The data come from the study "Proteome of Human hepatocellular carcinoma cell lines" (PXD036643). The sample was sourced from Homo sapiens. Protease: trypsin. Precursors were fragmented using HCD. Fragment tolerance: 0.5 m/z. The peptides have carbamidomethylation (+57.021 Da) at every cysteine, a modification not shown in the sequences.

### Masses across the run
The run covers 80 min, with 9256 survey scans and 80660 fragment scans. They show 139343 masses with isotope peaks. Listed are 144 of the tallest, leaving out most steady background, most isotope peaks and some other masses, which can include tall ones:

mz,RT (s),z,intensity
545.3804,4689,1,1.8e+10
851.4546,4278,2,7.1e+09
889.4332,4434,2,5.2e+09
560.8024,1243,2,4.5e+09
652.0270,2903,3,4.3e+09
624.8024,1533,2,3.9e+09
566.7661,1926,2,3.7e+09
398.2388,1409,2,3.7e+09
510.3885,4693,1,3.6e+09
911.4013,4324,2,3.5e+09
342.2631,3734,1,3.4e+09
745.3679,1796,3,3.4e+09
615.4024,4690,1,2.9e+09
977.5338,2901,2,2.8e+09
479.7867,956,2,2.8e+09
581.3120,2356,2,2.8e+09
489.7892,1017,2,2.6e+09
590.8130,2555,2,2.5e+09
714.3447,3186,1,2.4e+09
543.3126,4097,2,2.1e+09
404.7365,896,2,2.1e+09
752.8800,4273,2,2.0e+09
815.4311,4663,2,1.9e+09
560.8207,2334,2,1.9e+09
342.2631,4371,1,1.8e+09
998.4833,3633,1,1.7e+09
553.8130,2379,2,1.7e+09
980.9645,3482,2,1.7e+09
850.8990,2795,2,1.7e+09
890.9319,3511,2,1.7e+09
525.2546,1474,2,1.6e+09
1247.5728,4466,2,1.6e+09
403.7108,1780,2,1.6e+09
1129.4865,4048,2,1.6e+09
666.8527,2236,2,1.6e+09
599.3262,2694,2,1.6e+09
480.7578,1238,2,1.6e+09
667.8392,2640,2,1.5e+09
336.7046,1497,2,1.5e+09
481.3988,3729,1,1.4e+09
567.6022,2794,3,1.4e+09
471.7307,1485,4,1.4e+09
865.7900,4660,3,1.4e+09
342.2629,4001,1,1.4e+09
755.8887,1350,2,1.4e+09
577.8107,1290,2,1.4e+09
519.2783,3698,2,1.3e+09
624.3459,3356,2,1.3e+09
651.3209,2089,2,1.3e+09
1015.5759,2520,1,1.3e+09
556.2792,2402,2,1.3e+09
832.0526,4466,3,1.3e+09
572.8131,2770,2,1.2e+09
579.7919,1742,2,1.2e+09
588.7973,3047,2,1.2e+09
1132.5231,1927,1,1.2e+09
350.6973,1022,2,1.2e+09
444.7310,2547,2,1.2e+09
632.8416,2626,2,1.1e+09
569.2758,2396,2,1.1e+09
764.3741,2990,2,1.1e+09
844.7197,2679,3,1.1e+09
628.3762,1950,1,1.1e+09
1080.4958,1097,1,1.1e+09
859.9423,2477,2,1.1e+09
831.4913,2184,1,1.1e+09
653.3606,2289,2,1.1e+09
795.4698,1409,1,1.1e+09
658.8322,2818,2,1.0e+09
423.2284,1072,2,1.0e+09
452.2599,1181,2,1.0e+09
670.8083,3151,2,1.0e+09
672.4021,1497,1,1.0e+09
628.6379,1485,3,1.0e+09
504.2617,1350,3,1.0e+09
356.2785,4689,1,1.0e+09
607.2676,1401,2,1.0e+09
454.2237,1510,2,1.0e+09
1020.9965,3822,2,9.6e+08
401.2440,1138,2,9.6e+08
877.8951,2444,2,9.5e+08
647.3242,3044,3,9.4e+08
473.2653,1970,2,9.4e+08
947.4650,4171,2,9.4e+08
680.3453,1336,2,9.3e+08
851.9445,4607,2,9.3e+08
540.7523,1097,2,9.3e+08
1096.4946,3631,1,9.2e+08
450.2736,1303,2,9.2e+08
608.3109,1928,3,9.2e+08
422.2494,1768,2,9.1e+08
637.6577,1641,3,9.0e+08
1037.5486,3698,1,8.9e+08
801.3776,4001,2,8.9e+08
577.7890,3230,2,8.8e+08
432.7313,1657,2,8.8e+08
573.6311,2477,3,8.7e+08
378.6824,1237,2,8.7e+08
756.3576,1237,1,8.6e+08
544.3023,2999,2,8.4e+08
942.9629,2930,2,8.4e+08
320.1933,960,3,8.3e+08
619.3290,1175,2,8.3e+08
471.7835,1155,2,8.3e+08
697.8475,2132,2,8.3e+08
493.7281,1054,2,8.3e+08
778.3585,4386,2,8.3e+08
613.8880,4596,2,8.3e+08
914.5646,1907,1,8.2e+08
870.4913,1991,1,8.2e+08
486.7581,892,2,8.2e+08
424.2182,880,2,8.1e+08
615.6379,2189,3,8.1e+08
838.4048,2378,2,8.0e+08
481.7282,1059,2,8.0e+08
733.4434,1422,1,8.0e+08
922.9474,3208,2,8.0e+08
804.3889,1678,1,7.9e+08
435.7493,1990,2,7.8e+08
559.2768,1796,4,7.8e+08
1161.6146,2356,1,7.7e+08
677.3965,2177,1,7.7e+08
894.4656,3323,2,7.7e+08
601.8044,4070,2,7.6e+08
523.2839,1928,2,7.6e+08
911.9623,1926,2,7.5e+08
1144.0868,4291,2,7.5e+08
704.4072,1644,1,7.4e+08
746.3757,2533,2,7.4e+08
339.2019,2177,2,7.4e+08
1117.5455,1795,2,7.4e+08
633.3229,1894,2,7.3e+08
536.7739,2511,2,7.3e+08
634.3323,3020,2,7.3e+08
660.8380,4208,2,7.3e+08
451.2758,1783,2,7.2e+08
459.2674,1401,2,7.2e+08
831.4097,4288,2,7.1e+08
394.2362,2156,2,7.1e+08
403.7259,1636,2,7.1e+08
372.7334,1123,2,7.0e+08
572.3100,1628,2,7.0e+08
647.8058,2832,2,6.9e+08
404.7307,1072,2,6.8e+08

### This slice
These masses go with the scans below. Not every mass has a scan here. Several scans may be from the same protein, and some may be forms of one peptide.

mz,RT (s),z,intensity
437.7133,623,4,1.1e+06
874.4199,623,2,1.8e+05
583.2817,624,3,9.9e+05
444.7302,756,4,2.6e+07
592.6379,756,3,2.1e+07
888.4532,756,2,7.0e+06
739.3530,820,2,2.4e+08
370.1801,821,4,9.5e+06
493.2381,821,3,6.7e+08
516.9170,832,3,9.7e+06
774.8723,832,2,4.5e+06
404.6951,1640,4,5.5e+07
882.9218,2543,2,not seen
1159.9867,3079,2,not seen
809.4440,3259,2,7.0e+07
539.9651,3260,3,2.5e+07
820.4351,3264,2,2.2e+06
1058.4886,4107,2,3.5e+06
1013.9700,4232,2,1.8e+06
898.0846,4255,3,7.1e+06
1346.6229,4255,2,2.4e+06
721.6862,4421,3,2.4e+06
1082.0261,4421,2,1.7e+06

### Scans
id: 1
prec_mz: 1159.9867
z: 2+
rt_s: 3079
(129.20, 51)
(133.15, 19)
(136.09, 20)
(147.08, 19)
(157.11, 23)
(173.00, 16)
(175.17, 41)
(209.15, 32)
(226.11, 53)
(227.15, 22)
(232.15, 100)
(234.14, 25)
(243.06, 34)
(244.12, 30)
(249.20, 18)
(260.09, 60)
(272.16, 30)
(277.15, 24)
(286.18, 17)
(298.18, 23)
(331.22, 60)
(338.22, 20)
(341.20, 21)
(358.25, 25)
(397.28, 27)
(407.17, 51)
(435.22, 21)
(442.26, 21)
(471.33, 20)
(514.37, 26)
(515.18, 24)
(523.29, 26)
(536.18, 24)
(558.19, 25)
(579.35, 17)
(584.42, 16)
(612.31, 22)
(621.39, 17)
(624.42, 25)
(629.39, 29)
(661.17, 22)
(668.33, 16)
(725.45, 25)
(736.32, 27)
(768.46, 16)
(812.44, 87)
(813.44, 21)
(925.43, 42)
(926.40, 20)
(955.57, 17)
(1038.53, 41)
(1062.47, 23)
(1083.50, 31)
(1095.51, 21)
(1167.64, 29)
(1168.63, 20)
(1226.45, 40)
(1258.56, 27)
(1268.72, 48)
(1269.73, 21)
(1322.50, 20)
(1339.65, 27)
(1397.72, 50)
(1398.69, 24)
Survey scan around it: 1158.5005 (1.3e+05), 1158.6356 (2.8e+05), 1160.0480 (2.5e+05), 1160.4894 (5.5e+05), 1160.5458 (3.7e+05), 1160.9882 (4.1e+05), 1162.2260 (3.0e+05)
Suggested sequence: CVFEMPNENDKLNDMEPSK with a sodium ion in place of a proton (+21.982 Da) (unlocalised) (tentative)
Source protein: Vesicle-associated membrane protein-associated protein A (VAPA, Q9P0L0), if the peptide is right
Peak labels:
m/z 147.08: y1
m/z 234.14: y2
m/z 331.22: y3
m/z 955.57: y8
m/z 1083.50: y9
m/z 260.09: b2
m/z 407.17: b3
m/z 536.18: b4
m/z 129.20: y1-18
m/z 133.15: a1
m/z 232.15: a2
m/z 736.32: a6

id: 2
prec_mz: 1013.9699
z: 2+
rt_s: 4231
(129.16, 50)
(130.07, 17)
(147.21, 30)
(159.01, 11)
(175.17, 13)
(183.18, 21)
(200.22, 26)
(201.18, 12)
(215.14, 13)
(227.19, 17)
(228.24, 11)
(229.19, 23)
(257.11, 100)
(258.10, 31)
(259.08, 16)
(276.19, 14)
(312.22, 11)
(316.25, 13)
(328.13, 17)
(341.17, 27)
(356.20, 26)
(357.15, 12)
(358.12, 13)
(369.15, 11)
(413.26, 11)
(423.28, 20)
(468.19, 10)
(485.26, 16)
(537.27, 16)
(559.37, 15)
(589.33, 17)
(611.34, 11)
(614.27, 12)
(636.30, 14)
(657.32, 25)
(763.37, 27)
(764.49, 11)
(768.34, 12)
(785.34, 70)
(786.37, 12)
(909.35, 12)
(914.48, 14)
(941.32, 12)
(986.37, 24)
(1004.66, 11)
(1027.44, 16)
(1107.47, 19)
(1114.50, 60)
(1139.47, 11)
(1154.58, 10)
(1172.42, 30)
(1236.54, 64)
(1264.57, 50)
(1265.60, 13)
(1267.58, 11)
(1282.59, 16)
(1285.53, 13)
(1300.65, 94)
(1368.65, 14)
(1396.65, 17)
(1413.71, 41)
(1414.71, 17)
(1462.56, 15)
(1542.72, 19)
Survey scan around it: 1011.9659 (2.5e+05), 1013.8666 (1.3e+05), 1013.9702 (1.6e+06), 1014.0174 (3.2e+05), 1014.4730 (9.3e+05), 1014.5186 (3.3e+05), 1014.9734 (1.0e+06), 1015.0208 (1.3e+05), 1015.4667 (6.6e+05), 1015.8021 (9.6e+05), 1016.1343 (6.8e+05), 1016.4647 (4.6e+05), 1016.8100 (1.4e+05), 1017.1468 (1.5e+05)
Suggested sequence: GAQVEEIWSLEPENFEK, carrying a sodium ion in place of a proton (+21.982 Da) at an undetermined site (good)
Source protein: Ubiquitin carboxyl-terminal hydrolase isozyme L5 (UCHL5, Q9Y5K5)
Peak labels:
m/z 147.21: y1
m/z 276.19: y2
m/z 423.28: y3
m/z 537.27: y4
m/z 763.37: y6
m/z 914.48: y7
m/z 1027.44: y8
m/z 1114.50: y9
m/z 1300.65: y10
m/z 1413.71: y11
m/z 1542.72: y12
m/z 257.11: b3
m/z 356.20: b4
m/z 485.26: b5
m/z 614.27: b6
m/z 1264.57: b11
m/z 1282.59: y10-18
m/z 1396.65: y11-17
m/z 468.19: b5-17
m/z 229.19: a3
m/z 328.13: a4
m/z 129.16: b2 or y1-18
m/z 159.01: imm W
m/z 764.49: y6 M+1
m/z 1265.60: b11 M+1
m/z 1414.71: y11 M+1

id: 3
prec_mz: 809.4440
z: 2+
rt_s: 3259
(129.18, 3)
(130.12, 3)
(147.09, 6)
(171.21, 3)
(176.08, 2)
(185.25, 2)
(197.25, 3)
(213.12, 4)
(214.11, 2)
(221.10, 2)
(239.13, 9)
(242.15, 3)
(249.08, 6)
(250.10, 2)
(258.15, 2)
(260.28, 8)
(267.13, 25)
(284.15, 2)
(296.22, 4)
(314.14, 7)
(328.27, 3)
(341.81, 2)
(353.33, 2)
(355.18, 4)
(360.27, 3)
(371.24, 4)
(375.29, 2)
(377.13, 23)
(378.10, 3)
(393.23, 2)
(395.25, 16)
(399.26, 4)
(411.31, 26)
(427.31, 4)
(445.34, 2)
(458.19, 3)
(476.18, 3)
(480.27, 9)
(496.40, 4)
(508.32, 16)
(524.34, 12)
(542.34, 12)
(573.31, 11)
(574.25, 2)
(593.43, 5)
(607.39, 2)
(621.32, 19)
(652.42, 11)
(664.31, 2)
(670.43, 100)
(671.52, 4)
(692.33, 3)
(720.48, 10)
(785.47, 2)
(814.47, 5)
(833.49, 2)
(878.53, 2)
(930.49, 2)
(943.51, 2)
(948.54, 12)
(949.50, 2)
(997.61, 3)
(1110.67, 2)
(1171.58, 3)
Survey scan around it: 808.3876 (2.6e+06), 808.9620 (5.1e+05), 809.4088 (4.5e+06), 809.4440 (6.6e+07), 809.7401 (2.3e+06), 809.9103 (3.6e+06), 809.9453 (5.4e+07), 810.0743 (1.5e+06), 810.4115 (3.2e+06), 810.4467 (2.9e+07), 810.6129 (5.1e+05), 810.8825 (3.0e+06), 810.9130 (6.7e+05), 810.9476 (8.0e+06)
Suggested sequence: HEQILVLDPPTDLK (firm)
Source protein: Vesicle-associated membrane protein-associated protein A (VAPA, Q9P0L0)
Peak labels:
m/z 147.09: y1
m/z 260.28: y2
m/z 375.29: y3
m/z 476.18: y4
m/z 573.31: y5
m/z 670.43: y6
m/z 785.47: y7
m/z 393.23: y7^2+
m/z 997.61: y9
m/z 1110.67: y10
m/z 267.13: b2
m/z 395.25: b3
m/z 508.32: b4
m/z 621.32: b5
m/z 720.48: b6
m/z 833.49: b7
m/z 948.54: b8
m/z 129.18: y1-18
m/z 242.15: y2-18
m/z 652.42: y6-18
m/z 249.08: b2-18
m/z 377.13: b3-18
m/z 930.49: b8-18
m/z 239.13: a2
m/z 480.27: a4
m/z 593.43: a5
m/z 574.25: y5 M+1
m/z 671.52: y6 M+1
m/z 949.50: b8 M+1

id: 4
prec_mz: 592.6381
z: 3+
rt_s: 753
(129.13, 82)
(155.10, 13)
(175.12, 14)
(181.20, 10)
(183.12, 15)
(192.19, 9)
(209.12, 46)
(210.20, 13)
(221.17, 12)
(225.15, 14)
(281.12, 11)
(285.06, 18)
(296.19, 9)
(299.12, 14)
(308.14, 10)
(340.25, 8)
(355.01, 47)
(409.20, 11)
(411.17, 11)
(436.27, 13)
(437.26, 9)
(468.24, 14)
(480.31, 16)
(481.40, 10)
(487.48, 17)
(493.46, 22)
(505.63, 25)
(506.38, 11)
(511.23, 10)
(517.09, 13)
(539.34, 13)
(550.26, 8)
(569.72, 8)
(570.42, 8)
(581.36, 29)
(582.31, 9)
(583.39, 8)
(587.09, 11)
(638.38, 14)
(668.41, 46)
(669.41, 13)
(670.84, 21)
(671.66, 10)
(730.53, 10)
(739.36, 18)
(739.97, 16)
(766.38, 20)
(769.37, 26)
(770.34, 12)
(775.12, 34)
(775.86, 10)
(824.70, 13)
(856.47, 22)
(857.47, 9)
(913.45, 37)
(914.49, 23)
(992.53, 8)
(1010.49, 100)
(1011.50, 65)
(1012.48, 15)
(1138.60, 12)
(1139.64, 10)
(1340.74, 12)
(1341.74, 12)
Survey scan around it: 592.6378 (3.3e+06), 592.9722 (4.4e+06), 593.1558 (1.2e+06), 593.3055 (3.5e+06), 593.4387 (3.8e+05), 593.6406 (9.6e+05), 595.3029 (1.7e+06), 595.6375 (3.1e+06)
Suggested sequence: KVAHSDKPGSTSTASFR (firm)
Source protein: Vesicle-associated membrane protein-associated protein A (VAPA, Q9P0L0)
Peak labels:
m/z 175.12: y1
m/z 409.20: y3
m/z 480.31: y4
m/z 581.36: y5
m/z 668.41: y6
m/z 769.37: y7
m/z 856.47: y8
m/z 913.45: y9
m/z 1010.49: y10
m/z 505.63: y10^2+
m/z 1138.60: y11
m/z 569.72: y11^2+
m/z 1340.74: y13
m/z 670.84: y13^2+
m/z 739.36: y14^2+
m/z 493.46: y14^3+
m/z 775.12: y15^2+
m/z 517.09: y15^3+
m/z 824.70: y16^2+
m/z 550.26: y16^3+
m/z 299.12: b3
m/z 436.27: b4
m/z 638.38: b6
m/z 992.53: y10-18
m/z 730.53: y14-18^2+
m/z 582.31: y5 M+1
m/z 669.41: y6 M+1
m/z 770.34: y7 M+1
m/z 857.47: y8 M+1
m/z 914.49: y9 M+1
m/z 1011.50: y10 M+1
m/z 1139.64: y11 M+1
m/z 1341.74: y13 M+1

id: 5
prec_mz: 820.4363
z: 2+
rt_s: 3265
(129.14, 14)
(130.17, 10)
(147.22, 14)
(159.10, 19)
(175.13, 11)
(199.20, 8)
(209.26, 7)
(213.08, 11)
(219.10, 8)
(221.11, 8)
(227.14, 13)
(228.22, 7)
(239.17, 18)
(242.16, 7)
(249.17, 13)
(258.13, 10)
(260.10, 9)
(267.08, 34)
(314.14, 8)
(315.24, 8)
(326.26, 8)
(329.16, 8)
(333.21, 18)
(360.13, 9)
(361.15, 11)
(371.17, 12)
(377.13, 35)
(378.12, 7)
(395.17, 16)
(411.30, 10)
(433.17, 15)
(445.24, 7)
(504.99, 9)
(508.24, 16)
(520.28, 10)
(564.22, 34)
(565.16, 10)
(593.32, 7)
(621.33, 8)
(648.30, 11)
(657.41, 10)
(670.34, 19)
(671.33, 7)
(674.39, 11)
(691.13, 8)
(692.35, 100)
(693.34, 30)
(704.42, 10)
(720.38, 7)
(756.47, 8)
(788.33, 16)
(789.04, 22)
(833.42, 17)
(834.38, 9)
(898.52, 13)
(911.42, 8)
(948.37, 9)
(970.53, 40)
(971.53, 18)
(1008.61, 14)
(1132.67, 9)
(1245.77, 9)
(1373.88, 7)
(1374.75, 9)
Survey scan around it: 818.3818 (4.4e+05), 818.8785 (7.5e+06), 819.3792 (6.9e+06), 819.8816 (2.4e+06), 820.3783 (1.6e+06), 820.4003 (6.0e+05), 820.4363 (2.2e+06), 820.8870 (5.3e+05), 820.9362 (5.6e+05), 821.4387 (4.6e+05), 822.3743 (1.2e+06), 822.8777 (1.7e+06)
Relative to scan 3, this peptide measures about 21.98 Da heavier. Recurring here: that scan's b3, b4, b5, b6, b7, b8, y1 and y2. Moved by the same mass: that scan's y6 to 692.35, y10 to 1132.67.
Suggested sequence: HEQILVLDPPTDLK with a sodium ion in place of a proton (+21.982 Da); the site is not settled (good)
Source protein: Vesicle-associated membrane protein-associated protein A (VAPA, Q9P0L0)
Peak labels:
m/z 147.22: y1
m/z 260.10: y2
m/z 692.35: y6
m/z 1132.67: y10
m/z 1245.77: y11
m/z 1373.88: y12
m/z 267.08: b2
m/z 395.17: b3
m/z 508.24: b4
m/z 621.33: b5
m/z 720.38: b6
m/z 833.42: b7
m/z 948.37: b8
m/z 129.14: y1-18
m/z 242.16: y2-18
m/z 674.39: y6-18
m/z 249.17: b2-18
m/z 377.13: b3-18
m/z 239.17: a2
m/z 593.32: a5
m/z 693.34: y6 M+1
m/z 834.38: b7 M+1

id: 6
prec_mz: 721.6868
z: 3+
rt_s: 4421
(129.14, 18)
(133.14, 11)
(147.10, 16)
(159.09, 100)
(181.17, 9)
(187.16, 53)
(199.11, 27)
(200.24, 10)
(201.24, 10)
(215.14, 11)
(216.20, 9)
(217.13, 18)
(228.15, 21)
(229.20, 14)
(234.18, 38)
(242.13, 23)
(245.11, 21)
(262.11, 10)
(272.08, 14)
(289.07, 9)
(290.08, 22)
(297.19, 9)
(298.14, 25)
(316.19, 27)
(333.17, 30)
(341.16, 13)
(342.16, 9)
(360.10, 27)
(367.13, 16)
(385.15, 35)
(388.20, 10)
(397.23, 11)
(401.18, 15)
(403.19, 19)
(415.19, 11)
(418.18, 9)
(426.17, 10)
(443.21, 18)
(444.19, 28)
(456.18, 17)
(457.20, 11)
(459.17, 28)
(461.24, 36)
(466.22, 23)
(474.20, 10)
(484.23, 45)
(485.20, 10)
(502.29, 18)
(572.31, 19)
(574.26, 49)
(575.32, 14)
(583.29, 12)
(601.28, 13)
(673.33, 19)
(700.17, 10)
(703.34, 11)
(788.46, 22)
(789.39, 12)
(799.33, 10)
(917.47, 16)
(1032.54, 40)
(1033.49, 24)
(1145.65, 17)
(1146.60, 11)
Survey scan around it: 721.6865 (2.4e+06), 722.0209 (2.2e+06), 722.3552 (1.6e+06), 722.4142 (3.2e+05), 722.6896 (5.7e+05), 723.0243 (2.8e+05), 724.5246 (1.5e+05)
Suggested sequence: SVESVVQCEIDEDVIQVSK (firm)
Source protein: Spermidine synthase (SRM, P19623)
Peak labels:
m/z 147.10: y1
m/z 234.18: y2
m/z 333.17: y3
m/z 461.24: y4
m/z 574.26: y5
m/z 673.33: y6
m/z 788.46: y7
m/z 917.47: y8
m/z 1032.54: y9
m/z 1145.65: y10
m/z 187.16: b2
m/z 316.19: b3
m/z 403.19: b4
m/z 502.29: b5
m/z 601.28: b6
m/z 129.14: y1-18
m/z 217.13: y2-17
m/z 298.14: b3-18
m/z 385.15: b4-18
m/z 484.23: b5-18
m/z 583.29: b6-18
m/z 159.09: a2
m/z 485.20: b5-18 M+1
m/z 575.32: y5 M+1
m/z 789.39: y7 M+1
m/z 1033.49: y9 M+1
m/z 1146.60: y10 M+1

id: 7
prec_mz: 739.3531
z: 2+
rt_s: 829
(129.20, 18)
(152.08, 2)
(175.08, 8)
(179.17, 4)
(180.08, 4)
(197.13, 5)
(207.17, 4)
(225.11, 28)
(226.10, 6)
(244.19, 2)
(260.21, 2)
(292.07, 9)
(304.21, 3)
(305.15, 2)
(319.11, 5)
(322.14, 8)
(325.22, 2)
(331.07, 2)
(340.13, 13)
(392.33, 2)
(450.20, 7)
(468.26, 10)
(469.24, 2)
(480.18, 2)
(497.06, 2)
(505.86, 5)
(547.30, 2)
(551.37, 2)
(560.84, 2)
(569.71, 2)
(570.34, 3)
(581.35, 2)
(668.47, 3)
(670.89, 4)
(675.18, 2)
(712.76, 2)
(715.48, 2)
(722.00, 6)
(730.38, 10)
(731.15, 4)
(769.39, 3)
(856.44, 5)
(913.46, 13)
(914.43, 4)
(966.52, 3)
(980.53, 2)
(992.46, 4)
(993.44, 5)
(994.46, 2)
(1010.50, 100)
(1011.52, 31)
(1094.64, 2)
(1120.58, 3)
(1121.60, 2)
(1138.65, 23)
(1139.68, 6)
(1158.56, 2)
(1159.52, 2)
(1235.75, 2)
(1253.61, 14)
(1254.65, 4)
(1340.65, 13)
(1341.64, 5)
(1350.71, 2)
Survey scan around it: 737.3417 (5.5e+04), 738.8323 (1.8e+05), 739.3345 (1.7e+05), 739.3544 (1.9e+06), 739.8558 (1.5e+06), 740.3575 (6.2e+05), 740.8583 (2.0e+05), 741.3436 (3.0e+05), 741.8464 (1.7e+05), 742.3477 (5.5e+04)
Against scan 4, the neutral mass is about 298.20 Da lighter. Recurring here: scan 4's y7, y8, y9, y10, y10^2+, y11, y13 and y13^2+. Shifted by that mass: scan 4's b6 to 340.13 (b3 here).
Suggested sequence: HSDKPGSTSTASFR (firm)
Source protein: Vesicle-associated membrane protein-associated protein A (VAPA, Q9P0L0)
Peak labels:
m/z 175.08: y1
m/z 581.35: y5
m/z 668.47: y6
m/z 769.39: y7
m/z 856.44: y8
m/z 913.46: y9
m/z 1010.50: y10
m/z 505.86: y10^2+
m/z 1138.65: y11
m/z 1253.61: y12
m/z 1340.65: y13
m/z 670.89: y13^2+
m/z 225.11: b2
m/z 340.13: b3
m/z 468.26: b4
m/z 304.21: y2-18
m/z 992.46: y10-18
m/z 993.44: y10-17
m/z 1120.58: y11-18
m/z 560.84: y11-18^2+
m/z 207.17: b2-18
m/z 450.20: b4-18
m/z 547.30: b5-18
m/z 197.13: a2
m/z 730.38: precursor-18^2+
m/z 469.24: b4 M+1
m/z 914.43: y9 M+1
m/z 994.46: y10-17 M+1
m/z 1011.52: y10 M+1
m/z 1139.68: y11 M+1
m/z 1254.65: y12 M+1
m/z 1341.64: y13 M+1

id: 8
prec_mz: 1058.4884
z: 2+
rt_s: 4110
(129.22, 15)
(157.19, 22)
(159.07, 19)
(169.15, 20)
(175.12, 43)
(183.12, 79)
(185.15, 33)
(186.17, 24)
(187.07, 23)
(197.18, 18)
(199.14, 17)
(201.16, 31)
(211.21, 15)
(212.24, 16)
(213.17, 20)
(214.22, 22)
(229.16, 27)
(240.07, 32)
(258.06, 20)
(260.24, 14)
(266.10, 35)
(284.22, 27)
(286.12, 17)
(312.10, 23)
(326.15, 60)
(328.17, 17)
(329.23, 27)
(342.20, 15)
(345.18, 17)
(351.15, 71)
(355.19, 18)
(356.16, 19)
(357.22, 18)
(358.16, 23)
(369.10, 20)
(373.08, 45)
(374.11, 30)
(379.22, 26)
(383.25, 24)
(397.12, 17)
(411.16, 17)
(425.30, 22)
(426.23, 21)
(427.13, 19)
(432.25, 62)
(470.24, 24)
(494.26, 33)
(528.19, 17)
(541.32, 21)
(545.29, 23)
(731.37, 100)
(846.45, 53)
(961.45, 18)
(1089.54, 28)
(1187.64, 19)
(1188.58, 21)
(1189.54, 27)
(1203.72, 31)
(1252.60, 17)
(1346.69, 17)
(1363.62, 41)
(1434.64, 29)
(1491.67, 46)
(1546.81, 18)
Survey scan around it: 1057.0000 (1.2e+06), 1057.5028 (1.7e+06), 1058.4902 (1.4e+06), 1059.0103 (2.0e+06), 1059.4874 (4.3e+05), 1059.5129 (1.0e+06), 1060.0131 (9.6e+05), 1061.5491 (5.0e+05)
Suggested sequence: EGPIDLGACNQDDWISAVR (firm)
Source protein: Ubiquitin carboxyl-terminal hydrolase isozyme L5 (UCHL5, Q9Y5K5)
Peak labels:
m/z 175.12: y1
m/z 345.18: y3
m/z 432.25: y4
m/z 731.37: y6
m/z 846.45: y7
m/z 961.45: y8
m/z 1089.54: y9
m/z 1203.72: y10
m/z 1363.62: y11
m/z 1434.64: y12
m/z 1491.67: y13
m/z 187.07: b2
m/z 284.22: b3
m/z 397.12: b4
m/z 157.19: y1-18
m/z 328.17: y3-17
m/z 169.15: b2-18
m/z 266.10: b3-18
m/z 379.22: b4-18
m/z 494.26: b5-18
m/z 1252.60: b12-18
m/z 545.29: y5 or y9^2+

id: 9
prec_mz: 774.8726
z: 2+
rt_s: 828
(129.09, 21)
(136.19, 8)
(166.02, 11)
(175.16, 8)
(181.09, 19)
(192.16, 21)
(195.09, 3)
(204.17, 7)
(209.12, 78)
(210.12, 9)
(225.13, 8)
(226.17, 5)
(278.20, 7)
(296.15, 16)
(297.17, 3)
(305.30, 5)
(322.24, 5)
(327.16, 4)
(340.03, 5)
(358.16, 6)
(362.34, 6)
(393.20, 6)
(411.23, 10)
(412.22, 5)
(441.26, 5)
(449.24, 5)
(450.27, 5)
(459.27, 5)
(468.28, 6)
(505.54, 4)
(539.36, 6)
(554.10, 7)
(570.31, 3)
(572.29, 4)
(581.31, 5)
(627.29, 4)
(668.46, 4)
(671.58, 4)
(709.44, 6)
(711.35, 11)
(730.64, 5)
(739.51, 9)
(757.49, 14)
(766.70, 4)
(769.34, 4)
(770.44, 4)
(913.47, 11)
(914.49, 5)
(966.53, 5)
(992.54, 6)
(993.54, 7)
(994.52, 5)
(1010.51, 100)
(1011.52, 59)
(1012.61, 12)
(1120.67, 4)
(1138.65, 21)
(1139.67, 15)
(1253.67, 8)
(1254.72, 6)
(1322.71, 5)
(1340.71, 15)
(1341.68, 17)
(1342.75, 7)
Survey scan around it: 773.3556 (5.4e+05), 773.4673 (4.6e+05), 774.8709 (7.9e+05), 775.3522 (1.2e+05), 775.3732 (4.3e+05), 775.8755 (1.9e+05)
Against scan 7, this peptide measures about 71.04 Da heavier. The peaks in common include scan 7's y5, y6, y7, y9, y10, y11, y12 and y13. Shifted by that mass: that scan's b2 to 296.15 (b3 here), b3 to 411.23 (b4 here), b4 to 539.36 (b5 here).
Suggested sequence: AHSDKPGSTSTASFR (firm)
Source protein: Vesicle-associated membrane protein-associated protein A (VAPA, Q9P0L0)
Peak labels:
m/z 175.16: y1
m/z 322.24: y2
m/z 581.31: y5
m/z 668.46: y6
m/z 769.34: y7
m/z 913.47: y9
m/z 1010.51: y10
m/z 1138.65: y11
m/z 1253.67: y12
m/z 627.29: y12^2+
m/z 1340.71: y13
m/z 739.51: y14^2+
m/z 209.12: b2
m/z 296.15: b3
m/z 411.23: b4
m/z 539.36: b5
m/z 305.30: y2-17
m/z 992.54: y10-18
m/z 993.54: y10-17
m/z 1120.67: y11-18
m/z 1322.71: y13-18
m/z 192.16: b2-17
m/z 278.20: b3-18
m/z 393.20: b4-18
m/z 181.09: a2
m/z 914.49: y9 M+1
m/z 994.52: y10-17 M+1
m/z 1011.52: y10 M+1
m/z 1139.67: y11 M+1
m/z 1254.72: y12 M+1

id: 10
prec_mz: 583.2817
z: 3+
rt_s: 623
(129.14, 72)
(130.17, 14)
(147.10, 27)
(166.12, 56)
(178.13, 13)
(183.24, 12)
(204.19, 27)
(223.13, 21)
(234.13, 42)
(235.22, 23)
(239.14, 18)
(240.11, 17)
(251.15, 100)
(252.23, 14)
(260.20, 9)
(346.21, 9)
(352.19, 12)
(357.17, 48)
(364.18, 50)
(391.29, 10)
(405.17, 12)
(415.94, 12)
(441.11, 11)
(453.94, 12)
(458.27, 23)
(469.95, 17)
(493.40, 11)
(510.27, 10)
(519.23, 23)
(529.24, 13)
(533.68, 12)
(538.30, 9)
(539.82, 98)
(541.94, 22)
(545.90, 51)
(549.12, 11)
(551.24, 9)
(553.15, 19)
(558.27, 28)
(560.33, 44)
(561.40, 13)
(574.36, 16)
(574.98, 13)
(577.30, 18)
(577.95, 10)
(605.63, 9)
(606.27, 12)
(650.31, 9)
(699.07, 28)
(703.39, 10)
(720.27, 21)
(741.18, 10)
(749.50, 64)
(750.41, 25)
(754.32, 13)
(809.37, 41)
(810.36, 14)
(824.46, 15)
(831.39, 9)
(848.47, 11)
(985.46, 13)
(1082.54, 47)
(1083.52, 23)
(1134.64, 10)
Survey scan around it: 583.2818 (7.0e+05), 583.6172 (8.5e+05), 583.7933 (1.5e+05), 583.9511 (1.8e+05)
Suggested sequence: IHTGEKPHQCPVCGK (firm)
Source protein: Zinc finger protein 865 (ZNF865, P0CJ78)
Peak labels:
m/z 147.10: y1
m/z 204.19: y2
m/z 364.18: y3
m/z 560.33: y5
m/z 720.27: y6
m/z 848.47: y7
m/z 985.46: y8
m/z 493.40: y8^2+
m/z 1082.54: y9
m/z 541.94: y9^2+
m/z 606.27: y10^2+
m/z 699.07: y12^2+
m/z 749.50: y13^2+
m/z 545.90: y14^3+
m/z 251.15: b2
m/z 352.19: b3
m/z 538.30: b5
m/z 129.14: y1-18
m/z 346.21: y3-18
m/z 831.39: y7-17
m/z 223.13: a2
m/z 577.30: precursor-18^3+
m/z 561.40: y5 M+1
m/z 1083.52: y9 M+1

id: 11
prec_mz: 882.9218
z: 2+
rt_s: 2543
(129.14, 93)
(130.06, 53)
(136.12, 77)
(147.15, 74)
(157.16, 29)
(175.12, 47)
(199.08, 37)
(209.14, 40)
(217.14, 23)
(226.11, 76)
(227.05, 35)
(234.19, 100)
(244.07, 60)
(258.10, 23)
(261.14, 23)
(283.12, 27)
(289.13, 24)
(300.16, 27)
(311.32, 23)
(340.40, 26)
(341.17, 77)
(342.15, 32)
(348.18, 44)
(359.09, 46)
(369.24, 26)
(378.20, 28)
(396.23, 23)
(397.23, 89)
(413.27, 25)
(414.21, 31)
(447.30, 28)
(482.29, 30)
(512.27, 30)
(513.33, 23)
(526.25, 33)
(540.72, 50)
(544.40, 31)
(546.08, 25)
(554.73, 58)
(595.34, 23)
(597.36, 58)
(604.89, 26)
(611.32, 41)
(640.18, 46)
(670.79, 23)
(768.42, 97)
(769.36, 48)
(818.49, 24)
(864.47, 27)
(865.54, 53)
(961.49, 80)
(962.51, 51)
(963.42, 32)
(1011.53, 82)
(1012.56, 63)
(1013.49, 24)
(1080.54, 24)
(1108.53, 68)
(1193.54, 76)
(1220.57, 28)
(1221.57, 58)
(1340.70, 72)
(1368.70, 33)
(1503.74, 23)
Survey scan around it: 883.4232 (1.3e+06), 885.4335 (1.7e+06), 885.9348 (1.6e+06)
Suggested sequence: DKETSRDEFIFYSK (firm)
Source protein: Uridine-cytidine kinase-like 1 (UCKL1, Q9NWZ5)
Peak labels:
m/z 147.15: y1
m/z 234.19: y2
m/z 397.23: y3
m/z 544.40: y4
m/z 244.07: b2
m/z 961.49: b8
m/z 1108.53: b9
m/z 1221.57: b10
m/z 611.32: b10^2+
m/z 1368.70: b11
m/z 129.14: y1-18
m/z 217.14: y2-17
m/z 226.11: b2-18
m/z 1080.54: a9
m/z 1503.74: y12-18 or a12
m/z 136.12: imm Y
m/z 962.51: b8 M+1

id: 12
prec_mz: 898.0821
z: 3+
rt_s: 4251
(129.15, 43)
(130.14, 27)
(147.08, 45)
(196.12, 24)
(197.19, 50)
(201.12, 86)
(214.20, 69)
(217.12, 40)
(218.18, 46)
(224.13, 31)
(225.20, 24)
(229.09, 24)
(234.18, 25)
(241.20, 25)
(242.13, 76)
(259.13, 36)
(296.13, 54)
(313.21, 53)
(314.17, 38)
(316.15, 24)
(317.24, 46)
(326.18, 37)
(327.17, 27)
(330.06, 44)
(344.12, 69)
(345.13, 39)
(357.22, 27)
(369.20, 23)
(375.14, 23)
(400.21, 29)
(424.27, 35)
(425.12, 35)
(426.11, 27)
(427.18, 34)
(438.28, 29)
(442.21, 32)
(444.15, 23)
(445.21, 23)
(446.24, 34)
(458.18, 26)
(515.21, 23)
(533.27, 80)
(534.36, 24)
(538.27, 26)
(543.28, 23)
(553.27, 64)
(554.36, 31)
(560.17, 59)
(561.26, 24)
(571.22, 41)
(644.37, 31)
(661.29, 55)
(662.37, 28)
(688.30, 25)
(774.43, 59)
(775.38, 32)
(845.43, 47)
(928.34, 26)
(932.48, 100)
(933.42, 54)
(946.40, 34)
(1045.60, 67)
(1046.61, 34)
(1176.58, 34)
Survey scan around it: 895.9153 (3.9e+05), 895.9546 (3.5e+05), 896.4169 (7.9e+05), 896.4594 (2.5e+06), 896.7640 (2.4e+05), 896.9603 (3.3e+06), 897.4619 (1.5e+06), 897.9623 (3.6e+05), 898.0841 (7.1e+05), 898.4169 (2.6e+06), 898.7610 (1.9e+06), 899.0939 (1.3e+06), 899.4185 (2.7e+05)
Suggested sequence: QLAEEPMDTDQGNSMLSAIQSEVAK (firm)
Source protein: a variant or close relative of Ubiquitin carboxyl-terminal hydrolase isozyme L5 (UCHL5, Q9Y5K5)
Peak labels:
m/z 147.08: y1
m/z 218.18: y2
m/z 317.24: y3
m/z 446.24: y4
m/z 533.27: y5
m/z 661.29: y6
m/z 774.43: y7
m/z 845.43: y8
m/z 932.48: y9
m/z 1045.60: y10
m/z 1176.58: y11
m/z 242.13: b2
m/z 313.21: b3
m/z 442.21: b4
m/z 571.22: b5
m/z 400.21: b7^2+
m/z 515.21: y5-18
m/z 553.27: b5-18
m/z 214.20: a2
m/z 543.28: a5
m/z 224.13: b2-18 or y4^2+
m/z 534.36: y5 M+1
m/z 554.36: b5-18 M+1
m/z 662.37: y6 M+1
m/z 775.38: y7 M+1
m/z 933.42: y9 M+1
m/z 1046.61: y10 M+1

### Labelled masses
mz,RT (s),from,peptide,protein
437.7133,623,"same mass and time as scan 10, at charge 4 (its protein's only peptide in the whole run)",IHTGEKPHQCPVCGK,ZNF865 (rests on one peptide)
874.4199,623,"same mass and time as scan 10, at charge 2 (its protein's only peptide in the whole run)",IHTGEKPHQCPVCGK,ZNF865 (rests on one peptide)
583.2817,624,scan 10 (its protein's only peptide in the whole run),IHTGEKPHQCPVCGK,ZNF865 (rests on one peptide)
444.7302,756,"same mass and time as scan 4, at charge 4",KVAHSDKPGSTSTASFR,VAPA
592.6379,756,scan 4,KVAHSDKPGSTSTASFR,VAPA
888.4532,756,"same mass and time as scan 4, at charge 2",KVAHSDKPGSTSTASFR,VAPA
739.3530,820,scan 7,HSDKPGSTSTASFR,VAPA
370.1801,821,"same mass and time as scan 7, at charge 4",HSDKPGSTSTASFR,VAPA
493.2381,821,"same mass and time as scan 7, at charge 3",HSDKPGSTSTASFR,VAPA
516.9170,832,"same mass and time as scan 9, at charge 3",AHSDKPGSTSTASFR,VAPA
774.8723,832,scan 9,AHSDKPGSTSTASFR,VAPA
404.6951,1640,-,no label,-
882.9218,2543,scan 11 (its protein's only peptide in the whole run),DKETSRDEFIFYSK,UCKL1 (rests on one peptide)
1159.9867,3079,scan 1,CVFEMPNENDKLNDMEPSK with a sodium ion in place of a proton (+21.982 Da) (unlocalised) (only a guess),"VAPA, if the peptide is right"
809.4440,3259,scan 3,HEQILVLDPPTDLK,VAPA
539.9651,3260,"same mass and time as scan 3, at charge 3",HEQILVLDPPTDLK,VAPA
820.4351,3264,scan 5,"HEQILVLDPPTDLK and a sodium ion in place of a proton (+21.982 Da), position not fixed by the fragments",VAPA
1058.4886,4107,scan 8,EGPIDLGACNQDDWISAVR,UCHL5
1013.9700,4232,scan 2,GAQVEEIWSLEPENFEK with a sodium ion in place of a proton (+21.982 Da); the site is not settled,UCHL5
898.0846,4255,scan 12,QLAEEPMDTDQGNSMLSAIQSEVAK,a variant or close relative of UCHL5
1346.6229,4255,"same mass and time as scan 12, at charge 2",QLAEEPMDTDQGNSMLSAIQSEVAK,a variant or close relative of UCHL5
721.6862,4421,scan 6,SVESVVQCEIDEDVIQVSK,SRM
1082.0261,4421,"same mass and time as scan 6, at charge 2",SVESVVQCEIDEDVIQVSK,SRM

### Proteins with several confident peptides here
- Scans 2, 8 and 12: 3 peptides of Ubiquitin carboxyl-terminal hydrolase isozyme L5 (UCHL5, Q9Y5K5) or of its close relatives.
- Scans 3, 4, 5, 7 and 9: 4 peptides of Vesicle-associated membrane protein-associated protein A (VAPA, Q9P0L0). These scans cover residues 11-24 and 205-221 of its 249 residues. Scan 1 may belong here too.